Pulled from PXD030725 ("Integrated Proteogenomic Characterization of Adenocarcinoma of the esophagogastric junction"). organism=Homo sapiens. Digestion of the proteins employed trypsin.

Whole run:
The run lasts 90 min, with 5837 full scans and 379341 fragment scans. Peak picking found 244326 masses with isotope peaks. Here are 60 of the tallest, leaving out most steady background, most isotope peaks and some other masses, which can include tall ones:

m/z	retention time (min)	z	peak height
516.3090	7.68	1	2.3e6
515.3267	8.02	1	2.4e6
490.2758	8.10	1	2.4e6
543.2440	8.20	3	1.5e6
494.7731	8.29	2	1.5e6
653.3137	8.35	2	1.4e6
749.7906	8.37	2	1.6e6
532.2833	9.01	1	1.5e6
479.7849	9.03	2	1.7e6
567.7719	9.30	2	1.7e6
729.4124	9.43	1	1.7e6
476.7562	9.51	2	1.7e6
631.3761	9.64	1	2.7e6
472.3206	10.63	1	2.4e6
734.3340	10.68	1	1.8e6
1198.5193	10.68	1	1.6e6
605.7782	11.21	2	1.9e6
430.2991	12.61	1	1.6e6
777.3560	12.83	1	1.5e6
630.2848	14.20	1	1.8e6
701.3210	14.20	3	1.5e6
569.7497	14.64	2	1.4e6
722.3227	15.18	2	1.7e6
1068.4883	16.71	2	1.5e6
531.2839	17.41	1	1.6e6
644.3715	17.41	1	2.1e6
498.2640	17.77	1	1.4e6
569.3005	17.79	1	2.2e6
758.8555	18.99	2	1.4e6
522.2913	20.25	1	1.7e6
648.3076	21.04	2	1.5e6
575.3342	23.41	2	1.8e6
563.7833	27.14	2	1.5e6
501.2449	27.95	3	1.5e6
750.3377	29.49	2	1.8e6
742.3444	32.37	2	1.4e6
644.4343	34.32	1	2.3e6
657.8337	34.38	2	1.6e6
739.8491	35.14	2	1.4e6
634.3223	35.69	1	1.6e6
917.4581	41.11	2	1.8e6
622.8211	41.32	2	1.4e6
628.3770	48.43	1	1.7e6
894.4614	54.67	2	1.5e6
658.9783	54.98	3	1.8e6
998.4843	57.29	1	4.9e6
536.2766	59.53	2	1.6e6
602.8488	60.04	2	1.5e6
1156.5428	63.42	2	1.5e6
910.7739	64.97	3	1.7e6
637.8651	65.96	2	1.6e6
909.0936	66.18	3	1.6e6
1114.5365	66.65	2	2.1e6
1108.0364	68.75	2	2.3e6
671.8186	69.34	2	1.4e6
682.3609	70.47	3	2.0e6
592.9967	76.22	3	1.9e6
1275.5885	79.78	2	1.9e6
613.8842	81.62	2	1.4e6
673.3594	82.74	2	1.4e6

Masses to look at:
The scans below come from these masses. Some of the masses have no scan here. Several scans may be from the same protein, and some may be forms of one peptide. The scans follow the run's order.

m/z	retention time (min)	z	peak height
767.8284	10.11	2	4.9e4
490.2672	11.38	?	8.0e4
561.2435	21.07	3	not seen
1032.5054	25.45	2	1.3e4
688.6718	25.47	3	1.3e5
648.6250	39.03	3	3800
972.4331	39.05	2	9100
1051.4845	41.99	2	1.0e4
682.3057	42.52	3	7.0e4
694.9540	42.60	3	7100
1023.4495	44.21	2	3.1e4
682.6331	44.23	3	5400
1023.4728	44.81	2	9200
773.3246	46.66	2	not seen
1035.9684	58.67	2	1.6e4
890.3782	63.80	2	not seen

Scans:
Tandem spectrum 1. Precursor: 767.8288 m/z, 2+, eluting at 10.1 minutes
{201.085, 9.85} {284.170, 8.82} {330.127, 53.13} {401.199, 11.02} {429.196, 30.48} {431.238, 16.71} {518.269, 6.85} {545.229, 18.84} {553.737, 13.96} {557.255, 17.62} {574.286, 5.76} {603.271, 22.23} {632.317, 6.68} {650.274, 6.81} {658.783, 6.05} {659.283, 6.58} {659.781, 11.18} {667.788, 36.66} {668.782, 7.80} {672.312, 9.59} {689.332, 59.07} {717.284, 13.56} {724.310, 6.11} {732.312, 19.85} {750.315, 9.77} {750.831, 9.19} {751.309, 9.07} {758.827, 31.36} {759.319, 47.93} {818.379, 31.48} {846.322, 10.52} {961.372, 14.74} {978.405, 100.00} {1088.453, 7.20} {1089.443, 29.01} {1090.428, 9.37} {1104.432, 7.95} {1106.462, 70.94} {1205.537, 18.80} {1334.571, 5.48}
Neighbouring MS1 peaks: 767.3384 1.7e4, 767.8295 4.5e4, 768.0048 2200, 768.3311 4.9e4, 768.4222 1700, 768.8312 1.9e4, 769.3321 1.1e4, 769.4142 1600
What it could be:
1. AEEVQC(cam)EGNSFHK	0.99
From: Cysteine and glycine-rich protein 1 (CSRP1, P21291)
Fragment ions: [(284.170, "y2"), (431.238, "y3"), (518.269, "y4"), (632.317, "y5"), (689.332, "y6"), (818.379, "y7"), (978.405, "y8"), (1106.462, "y9"), (553.737, "y9++"), (1205.537, "y10"), (603.271, "y10++"), (1334.571, "y11"), (667.788, "y11++"), (732.312, "y12++"), (201.085, "b2"), (330.127, "b3"), (429.196, "b4"), (557.255, "b5"), (717.284, "b6"), (846.322, "b7"), (1104.432, "b10"), (672.312, "y6-NH3"), (961.372, "y8-NH3"), (1088.453, "y9-H2O"), (1089.443, "y9-NH3"), (545.229, "y9-NH3++"), (658.783, "y11-H2O++"), (659.283, "y11-NH3++"), (401.199, "a4"), (758.827, "prec-H2O++"), (759.319, "prec-NH3++")]

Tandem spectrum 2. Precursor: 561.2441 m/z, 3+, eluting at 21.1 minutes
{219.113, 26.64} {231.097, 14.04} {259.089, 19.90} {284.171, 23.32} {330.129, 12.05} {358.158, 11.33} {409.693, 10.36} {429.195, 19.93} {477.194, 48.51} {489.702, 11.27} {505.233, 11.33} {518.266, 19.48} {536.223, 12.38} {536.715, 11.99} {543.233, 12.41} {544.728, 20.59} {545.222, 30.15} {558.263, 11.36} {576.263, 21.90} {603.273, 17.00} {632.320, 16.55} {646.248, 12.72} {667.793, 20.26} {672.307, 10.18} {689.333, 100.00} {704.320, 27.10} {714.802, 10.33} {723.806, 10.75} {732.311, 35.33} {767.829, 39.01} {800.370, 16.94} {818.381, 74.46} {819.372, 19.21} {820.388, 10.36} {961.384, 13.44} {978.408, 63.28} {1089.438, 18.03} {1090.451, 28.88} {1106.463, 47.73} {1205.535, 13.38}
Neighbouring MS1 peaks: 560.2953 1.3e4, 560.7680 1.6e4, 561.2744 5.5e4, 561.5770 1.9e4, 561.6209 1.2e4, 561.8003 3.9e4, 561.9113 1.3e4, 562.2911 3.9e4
Compared with scan 1, the neutral mass is about 147.07 Da heavier. Shared peaks include scan 1's y6, y7, y8, y9, y10, y10++, y11++ and y12++. Moved by the same mass: scan 1's b3 to 477.194 (b4 here), b4 to 576.263 (b5 here), b5 to 704.320 (b6 here).
What it could be:
1. FAEEVQC(cam)EGNSFHK	0.99
From: Cysteine and glycine-rich protein 1 (CSRP1, P21291)
Fragment ions: [(284.171, "y2"), (518.266, "y4"), (632.320, "y5"), (689.333, "y6"), (818.381, "y7"), (409.693, "y7++"), (978.408, "y8"), (489.702, "y8++"), (1106.463, "y9"), (1205.535, "y10"), (603.273, "y10++"), (667.793, "y11++"), (732.311, "y12++"), (767.829, "y13++"), (219.113, "b2"), (477.194, "b4"), (576.263, "b5"), (704.320, "b6"), (672.307, "y6-NH3"), (800.370, "y7-H2O"), (961.384, "y8-NH3"), (1089.438, "y9-NH3"), (544.728, "y9-H2O++"), (545.222, "y9-NH3++"), (723.806, "y12-NH3++"), (558.263, "b5-H2O"), (231.097, "internal EE-CO"), (259.089, "internal EE"), (330.129, "internal AEE"), (358.158, "internal EEV"), (429.195, "internal AEEV")]

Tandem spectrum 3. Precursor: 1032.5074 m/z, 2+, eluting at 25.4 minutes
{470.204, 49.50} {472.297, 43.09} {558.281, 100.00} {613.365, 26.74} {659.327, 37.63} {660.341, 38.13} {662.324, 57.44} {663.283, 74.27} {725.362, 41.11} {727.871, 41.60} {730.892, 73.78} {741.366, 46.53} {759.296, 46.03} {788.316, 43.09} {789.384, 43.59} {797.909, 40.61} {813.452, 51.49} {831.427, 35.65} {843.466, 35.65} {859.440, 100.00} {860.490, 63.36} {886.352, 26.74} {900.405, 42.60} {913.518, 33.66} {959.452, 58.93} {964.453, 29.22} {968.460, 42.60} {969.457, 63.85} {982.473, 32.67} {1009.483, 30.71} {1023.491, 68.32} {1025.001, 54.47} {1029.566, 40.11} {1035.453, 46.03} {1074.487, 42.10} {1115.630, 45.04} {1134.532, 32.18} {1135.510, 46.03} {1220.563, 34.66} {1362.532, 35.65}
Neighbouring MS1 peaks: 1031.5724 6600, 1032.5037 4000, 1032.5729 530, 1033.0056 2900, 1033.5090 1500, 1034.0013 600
What it could be:
1. KNLDSTTVAVHGEEIYC(cam)K	0.99
From: Cysteine and glycine-rich protein 1 (CSRP1, P21291)
Fragment ions: [(470.204, "y3"), (1035.453, "y8"), (1134.532, "y9"), (968.460, "y17++"), (558.281, "b5"), (659.327, "b6"), (859.440, "b8"), (1029.566, "b10"), (741.366, "b14++"), (797.909, "b15++"), (959.452, "b17++"), (789.384, "b15-NH3++"), (1023.491, "prec-H2O++")]

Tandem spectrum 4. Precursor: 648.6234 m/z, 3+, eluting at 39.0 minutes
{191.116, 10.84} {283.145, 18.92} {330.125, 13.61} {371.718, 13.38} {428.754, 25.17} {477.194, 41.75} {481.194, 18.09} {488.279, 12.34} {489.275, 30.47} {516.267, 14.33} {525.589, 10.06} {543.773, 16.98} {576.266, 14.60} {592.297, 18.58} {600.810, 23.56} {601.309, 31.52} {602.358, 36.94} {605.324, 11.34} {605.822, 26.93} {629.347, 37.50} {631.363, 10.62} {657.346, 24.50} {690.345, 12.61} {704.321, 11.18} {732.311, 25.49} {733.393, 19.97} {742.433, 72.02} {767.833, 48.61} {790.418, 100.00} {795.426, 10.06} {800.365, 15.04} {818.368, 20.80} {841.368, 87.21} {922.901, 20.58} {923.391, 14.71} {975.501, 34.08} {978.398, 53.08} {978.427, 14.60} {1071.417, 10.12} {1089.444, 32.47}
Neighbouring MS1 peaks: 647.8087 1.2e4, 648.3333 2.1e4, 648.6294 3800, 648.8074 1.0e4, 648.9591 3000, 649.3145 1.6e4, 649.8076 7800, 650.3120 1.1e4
Against scan 2, this peptide measures about 262.14 Da heavier. Recurring here: that scan's y7, y8, y12++ and y13++.
What it could be:
1. VYFAEEVQC(cam)EGNSFHK	0.90
From: Cysteine and glycine-rich protein 1 (CSRP1, P21291)
Fragment ions: [(818.368, "y7"), (978.398, "y8"), (732.311, "y12++"), (767.833, "y13++"), (841.368, "y14++"), (922.901, "y15++"), (800.365, "y7-H2O"), (481.194, "y8-NH3++"), (1089.444, "y9-NH3"), (477.194, "internal FAEE")]

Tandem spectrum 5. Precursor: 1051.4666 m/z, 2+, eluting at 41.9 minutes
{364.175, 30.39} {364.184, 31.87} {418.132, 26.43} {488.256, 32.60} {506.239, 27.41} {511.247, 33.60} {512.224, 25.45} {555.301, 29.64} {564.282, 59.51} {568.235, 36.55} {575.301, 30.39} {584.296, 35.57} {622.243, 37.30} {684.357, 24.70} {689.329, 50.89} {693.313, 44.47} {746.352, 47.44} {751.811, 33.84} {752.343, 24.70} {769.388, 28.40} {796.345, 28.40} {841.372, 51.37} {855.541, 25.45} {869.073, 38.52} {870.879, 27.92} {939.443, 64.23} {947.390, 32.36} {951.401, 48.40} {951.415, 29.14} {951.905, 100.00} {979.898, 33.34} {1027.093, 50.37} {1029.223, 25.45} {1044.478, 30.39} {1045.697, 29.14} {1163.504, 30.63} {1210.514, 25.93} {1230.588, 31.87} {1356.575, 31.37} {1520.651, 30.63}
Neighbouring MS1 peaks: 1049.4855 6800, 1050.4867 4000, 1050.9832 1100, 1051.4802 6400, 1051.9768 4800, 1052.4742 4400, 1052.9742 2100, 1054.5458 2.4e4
What it could be:
1. TVYFAEEVQC(cam)EGNSFH(cam)K	0.70
From: Cysteine and glycine-rich protein 1 (CSRP1, P21291), if the peptide is right
Fragment ions: [(488.256, "y3"), (575.301, "y4"), (689.329, "y5"), (746.352, "y6"), (1163.504, "y9"), (1520.651, "y12"), (796.345, "y13++"), (951.415, "y15++"), (364.184, "b3"), (511.247, "b4"), (939.443, "b8"), (1356.575, "b11"), (751.811, "y12-H2O++"), (564.282, "b5-H2O"), (693.313, "b6-H2O"), (1210.514, "b10-NH3")]

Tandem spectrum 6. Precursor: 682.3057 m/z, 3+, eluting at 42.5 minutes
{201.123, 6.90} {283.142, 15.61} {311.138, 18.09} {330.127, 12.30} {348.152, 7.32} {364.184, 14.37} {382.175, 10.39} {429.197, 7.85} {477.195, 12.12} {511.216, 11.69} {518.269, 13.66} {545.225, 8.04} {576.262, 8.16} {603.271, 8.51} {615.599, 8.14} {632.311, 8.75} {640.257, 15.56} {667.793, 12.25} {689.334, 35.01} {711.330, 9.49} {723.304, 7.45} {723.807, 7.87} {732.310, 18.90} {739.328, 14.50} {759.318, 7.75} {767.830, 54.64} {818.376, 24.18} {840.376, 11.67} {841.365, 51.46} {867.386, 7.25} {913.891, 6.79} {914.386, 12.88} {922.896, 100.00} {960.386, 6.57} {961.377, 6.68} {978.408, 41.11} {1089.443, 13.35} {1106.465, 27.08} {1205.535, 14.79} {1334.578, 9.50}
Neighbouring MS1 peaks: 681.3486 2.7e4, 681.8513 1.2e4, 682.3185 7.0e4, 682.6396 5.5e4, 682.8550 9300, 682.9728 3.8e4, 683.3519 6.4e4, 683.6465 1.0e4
Relative to scan 4, this peptide measures about 101.05 Da heavier. The peaks in common include that scan's y7, y8, y12++, y13++, y14++ and y15++.
What it could be:
1. TVYFAEEVQC(cam)EGNSFHK	0.99
From: Cysteine and glycine-rich protein 1 (CSRP1, P21291)
Fragment ions: [(518.269, "y4"), (632.311, "y5"), (689.334, "y6"), (818.376, "y7"), (978.408, "y8"), (1106.465, "y9"), (1205.535, "y10"), (603.271, "y10++"), (1334.578, "y11"), (667.793, "y11++"), (732.310, "y12++"), (767.830, "y13++"), (841.365, "y14++"), (922.896, "y15++"), (615.599, "y15+++"), (201.123, "b2"), (364.184, "b3"), (711.330, "b6"), (840.376, "b7"), (961.377, "y8-NH3"), (1089.443, "y9-NH3"), (545.225, "y9-NH3++"), (723.304, "y12-H2O++"), (759.318, "y13-NH3++"), (913.891, "y15-H2O++"), (914.386, "y15-NH3++"), (283.142, "internal YF-CO"), (311.138, "internal YF"), (330.127, "internal AEE"), (348.152, "internal FAE"), (382.175, "internal YFA"), (429.197, "internal AEEV"), (477.195, "internal FAEE"), (511.216, "internal YFAE"), (723.807, "y12-H2O++ M+1")]

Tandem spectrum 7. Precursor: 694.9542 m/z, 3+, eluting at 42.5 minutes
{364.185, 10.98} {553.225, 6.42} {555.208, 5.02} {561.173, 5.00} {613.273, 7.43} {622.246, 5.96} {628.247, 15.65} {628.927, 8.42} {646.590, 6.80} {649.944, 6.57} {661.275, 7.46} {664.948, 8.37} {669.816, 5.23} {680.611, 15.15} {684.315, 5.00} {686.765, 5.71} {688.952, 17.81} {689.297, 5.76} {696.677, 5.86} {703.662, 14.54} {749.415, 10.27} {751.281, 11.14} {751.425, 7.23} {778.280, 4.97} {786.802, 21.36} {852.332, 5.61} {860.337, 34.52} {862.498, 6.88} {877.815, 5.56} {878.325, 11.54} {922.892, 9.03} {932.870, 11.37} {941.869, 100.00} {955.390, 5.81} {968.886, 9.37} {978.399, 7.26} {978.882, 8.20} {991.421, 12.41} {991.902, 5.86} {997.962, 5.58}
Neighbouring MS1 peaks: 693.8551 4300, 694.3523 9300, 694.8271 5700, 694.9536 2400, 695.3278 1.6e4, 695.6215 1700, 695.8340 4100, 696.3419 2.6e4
Relative to scan 6, this peptide measures about 37.95 Da heavier. Shared peaks include scan 6's b3 and y8. Shifted by that mass, divided by the ion's charge: that scan's b7 to 878.325, y11++ to 686.765, y12++ to 751.281, y13++ to 786.802, y14++ to 860.337.
What it could be:
1. TVYFAEEVQC(cam)EGNSFHK and a calcium ion in place of two protons (+37.947 Da), position not fixed by the fragments	0.90
From: Cysteine and glycine-rich protein 1 (CSRP1, P21291)
Fragment ions: [(978.399, "y8"), (686.765, "y11++"), (751.281, "y12++"), (786.802, "y13++"), (860.337, "y14++"), (941.869, "y15++"), (628.247, "y15+++"), (991.421, "y16++"), (661.275, "y16+++"), (364.185, "b3"), (878.325, "b7"), (968.886, "b16++"), (778.280, "y13-NH3++"), (932.870, "y15-H2O++"), (688.952, "prec-H2O+++")]

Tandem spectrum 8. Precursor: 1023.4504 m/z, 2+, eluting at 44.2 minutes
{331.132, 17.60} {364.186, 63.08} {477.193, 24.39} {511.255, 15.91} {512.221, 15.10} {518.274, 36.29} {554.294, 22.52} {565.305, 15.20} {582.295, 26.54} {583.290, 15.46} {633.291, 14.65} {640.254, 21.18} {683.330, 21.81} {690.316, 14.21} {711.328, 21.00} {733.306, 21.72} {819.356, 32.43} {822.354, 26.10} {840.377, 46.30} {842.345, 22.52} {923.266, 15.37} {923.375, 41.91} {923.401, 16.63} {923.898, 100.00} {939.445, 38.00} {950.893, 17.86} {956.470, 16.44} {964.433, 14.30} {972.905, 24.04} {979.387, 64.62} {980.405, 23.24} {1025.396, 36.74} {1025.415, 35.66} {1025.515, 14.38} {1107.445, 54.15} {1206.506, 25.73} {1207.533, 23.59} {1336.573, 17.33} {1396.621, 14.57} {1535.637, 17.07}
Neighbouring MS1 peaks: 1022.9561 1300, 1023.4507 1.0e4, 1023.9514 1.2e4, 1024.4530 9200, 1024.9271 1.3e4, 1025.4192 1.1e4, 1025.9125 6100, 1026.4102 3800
Compared with scan 6, the neutral mass is about 0.99 Da heavier. Shared peaks include that scan's b3, b6, b7 and y4. Shifted by that mass: scan 6's y5 to 633.291, y6 to 690.316, y7 to 819.356, y8 to 979.387, y9 to 1107.445.
What it could be:
1. TVYFAEEVQC(cam)EGN(deam)SFHK	0.98
From: Cysteine and glycine-rich protein 1 (CSRP1, P21291)
Fragment ions: [(518.274, "y4"), (633.291, "y5"), (690.316, "y6"), (819.356, "y7"), (979.387, "y8"), (1107.445, "y9"), (1206.506, "y10"), (1535.637, "y13"), (923.401, "y15++"), (364.186, "b3"), (511.255, "b4"), (582.295, "b5"), (711.328, "b6"), (840.377, "b7"), (939.445, "b8"), (822.354, "b7-H2O"), (554.294, "a5"), (477.193, "internal FAEE")]

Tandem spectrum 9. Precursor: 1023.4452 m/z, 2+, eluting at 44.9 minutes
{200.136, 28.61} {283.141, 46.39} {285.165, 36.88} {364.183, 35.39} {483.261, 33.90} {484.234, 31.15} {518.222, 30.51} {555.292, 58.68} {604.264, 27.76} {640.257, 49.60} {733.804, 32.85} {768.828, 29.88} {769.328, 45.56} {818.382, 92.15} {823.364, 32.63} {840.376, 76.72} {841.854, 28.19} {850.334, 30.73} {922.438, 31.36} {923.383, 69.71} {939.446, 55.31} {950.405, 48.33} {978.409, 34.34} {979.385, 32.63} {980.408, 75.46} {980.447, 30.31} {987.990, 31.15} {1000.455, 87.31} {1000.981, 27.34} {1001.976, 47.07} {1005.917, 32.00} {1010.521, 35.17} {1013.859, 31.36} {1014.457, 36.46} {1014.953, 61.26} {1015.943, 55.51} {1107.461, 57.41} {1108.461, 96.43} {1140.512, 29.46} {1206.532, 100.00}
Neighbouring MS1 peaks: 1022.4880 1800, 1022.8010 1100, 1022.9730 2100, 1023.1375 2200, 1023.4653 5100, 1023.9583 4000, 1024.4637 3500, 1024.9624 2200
The same precursor as scan 8. A modification may sit on another residue here, which would move the fragments between the two sites. Recurring here: scan 8's b3, b7, b8, y9, y10 and y15++.
What it could be:
1. TVYFAEEVQ(deam)C(cam)EGNSFHK	0.80
2. TVYFAEEVQC(cam)EGN(deam)SFHK	0.05
Same sequence; the site is what is uncertain.
From: Cysteine and glycine-rich protein 1 (CSRP1, P21291)
Fragment ions, taking the likeliest candidate: [(818.382, "y7"), (978.409, "y8"), (1107.461, "y9"), (1206.532, "y10"), (841.854, "y14++"), (923.383, "y15++"), (364.183, "b3"), (840.376, "b7"), (939.446, "b8"), (950.405, "b16++"), (1014.457, "prec-H2O++"), (1014.953, "prec-NH3++")]

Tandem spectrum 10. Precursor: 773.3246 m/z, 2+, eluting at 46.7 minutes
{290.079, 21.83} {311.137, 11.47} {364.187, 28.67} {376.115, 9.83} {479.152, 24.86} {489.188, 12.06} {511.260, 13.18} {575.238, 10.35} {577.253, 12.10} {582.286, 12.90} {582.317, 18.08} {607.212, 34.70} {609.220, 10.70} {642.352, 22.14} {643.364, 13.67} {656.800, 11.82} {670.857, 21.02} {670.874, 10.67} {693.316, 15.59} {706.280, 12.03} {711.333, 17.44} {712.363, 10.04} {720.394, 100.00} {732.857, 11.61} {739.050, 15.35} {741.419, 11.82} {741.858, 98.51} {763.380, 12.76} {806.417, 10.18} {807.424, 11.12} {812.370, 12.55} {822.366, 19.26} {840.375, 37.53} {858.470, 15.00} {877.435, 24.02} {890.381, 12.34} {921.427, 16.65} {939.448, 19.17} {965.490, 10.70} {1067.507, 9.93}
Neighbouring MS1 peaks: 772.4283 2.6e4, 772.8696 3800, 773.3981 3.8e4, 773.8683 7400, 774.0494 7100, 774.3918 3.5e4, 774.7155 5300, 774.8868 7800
Relative to scan 6, the neutral mass is about 499.26 Da lighter. Recurring here: scan 6's b3, b6 and b7. Shifted by that mass: scan 6's y8 to 479.152 (y4 here), y9 to 607.212 (y5 here), y10 to 706.280 (y6 here).
What it could be:
1. TVYFAEEVQC(cam)EGN	0.99
From: Cysteine and glycine-rich protein 1 (CSRP1, P21291)
Fragment ions: [(479.152, "y4"), (607.212, "y5"), (706.280, "y6"), (364.187, "b3"), (511.260, "b4"), (582.286, "b5"), (711.333, "b6"), (840.375, "b7"), (939.448, "b8"), (1067.507, "b9"), (693.316, "b6-H2O"), (822.366, "b7-H2O"), (921.427, "b8-H2O")]

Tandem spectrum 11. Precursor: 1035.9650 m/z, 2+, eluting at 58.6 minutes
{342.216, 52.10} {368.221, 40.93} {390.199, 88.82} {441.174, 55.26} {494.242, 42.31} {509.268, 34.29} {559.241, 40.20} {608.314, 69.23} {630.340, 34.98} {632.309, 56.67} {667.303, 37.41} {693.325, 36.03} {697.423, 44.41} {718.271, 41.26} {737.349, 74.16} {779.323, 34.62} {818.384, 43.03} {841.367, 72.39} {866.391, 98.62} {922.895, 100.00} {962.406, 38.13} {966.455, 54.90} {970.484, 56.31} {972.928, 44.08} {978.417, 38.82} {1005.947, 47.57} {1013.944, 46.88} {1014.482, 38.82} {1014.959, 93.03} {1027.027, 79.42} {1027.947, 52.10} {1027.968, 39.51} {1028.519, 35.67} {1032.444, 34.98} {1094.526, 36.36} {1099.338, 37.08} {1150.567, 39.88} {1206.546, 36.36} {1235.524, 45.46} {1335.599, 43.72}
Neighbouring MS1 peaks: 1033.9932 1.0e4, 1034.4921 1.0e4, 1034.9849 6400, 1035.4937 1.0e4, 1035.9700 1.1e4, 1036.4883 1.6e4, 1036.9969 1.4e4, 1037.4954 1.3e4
Against scan 6, this peptide measures about 26.02 Da heavier. Recurring here: scan 6's y5, y7, y8, y14++ and y15++. Moved by the same mass: scan 6's b3 to 390.199, b6 to 737.349, b7 to 866.391.
What it could be:
1. (+26)-TVYFAEEVQC(cam)EGNSFHK	0.90
From: Cysteine and glycine-rich protein 1 (CSRP1, P21291)
Fragment ions: [(632.309, "y5"), (818.384, "y7"), (978.417, "y8"), (841.367, "y14++"), (922.895, "y15++"), (390.199, "b3"), (608.314, "b5"), (737.349, "b6"), (866.391, "b7"), (1235.524, "b10-H2O")]

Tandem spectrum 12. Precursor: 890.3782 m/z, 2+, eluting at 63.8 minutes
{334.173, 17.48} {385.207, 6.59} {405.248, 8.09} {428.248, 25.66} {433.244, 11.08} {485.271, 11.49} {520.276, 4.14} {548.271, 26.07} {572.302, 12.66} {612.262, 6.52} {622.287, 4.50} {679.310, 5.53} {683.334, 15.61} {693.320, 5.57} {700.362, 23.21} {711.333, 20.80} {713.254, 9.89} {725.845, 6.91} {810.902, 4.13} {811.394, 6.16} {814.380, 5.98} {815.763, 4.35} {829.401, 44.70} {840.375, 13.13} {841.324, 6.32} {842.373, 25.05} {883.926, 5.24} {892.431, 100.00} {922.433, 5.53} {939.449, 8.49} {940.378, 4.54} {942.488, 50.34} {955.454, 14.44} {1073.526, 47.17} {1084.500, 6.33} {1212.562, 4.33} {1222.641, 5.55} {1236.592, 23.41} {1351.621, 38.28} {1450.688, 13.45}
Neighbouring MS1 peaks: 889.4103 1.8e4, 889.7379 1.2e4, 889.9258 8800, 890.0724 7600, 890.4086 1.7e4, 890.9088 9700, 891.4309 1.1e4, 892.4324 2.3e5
Compared with scan 10, this peptide measures about 234.11 Da heavier. Shared peaks include scan 10's b6, b7 and b8. Moved by the same mass: that scan's y4 to 713.254 (y6 here), y6 to 940.378 (y8 here).
What it could be:
1. TVYFAEEVQC(cam)EGNSF	0.90
From: Cysteine and glycine-rich protein 1 (CSRP1, P21291)
Fragment ions: [(713.254, "y6"), (940.378, "y8"), (711.333, "b6"), (840.375, "b7"), (939.449, "b8"), (693.320, "b6-H2O"), (683.334, "a6")]

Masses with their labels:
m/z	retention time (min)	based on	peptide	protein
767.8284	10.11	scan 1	AEEVQC(cam)EGNSFHK	CSRP1
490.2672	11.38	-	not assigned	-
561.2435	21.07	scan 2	FAEEVQC(cam)EGNSFHK	CSRP1
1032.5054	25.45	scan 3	KNLDSTTVAVHGEEIYC(cam)K	CSRP1
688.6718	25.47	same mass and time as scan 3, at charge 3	KNLDSTTVAVHGEEIYC(cam)K	CSRP1
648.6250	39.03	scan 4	VYFAEEVQC(cam)EGNSFHK	CSRP1
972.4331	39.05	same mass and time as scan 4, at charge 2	VYFAEEVQC(cam)EGNSFHK	CSRP1
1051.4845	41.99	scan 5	TVYFAEEVQC(cam)EGNSFH(cam)K (uncertain)	CSRP1, if the peptide is right
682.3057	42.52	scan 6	TVYFAEEVQC(cam)EGNSFHK	CSRP1
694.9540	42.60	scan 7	TVYFAEEVQC(cam)EGNSFHK and a calcium ion in place of two protons (+37.947 Da), position not fixed by the fragments	CSRP1
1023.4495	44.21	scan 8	TVYFAEEVQC(cam)EGN(deam)SFHK	CSRP1
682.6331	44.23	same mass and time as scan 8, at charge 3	TVYFAEEVQC(cam)EGN(deam)SFHK	CSRP1
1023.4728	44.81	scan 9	TVYFAEEVQ(deam)C(cam)EGNSFHK (site uncertain)	CSRP1
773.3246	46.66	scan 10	TVYFAEEVQC(cam)EGN	CSRP1
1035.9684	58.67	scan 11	(+26)-TVYFAEEVQC(cam)EGNSFHK	CSRP1
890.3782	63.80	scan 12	TVYFAEEVQC(cam)EGNSF	CSRP1

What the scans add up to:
- Scans 1, 2, 3, 4, 6, 7, 8, 9, 10, 11 and 12: 7 peptides of Cysteine and glycine-rich protein 1 (CSRP1, P21291). These scans cover residues 16-32 and 42-59 of its 193 residues. Scan 5 may belong here too.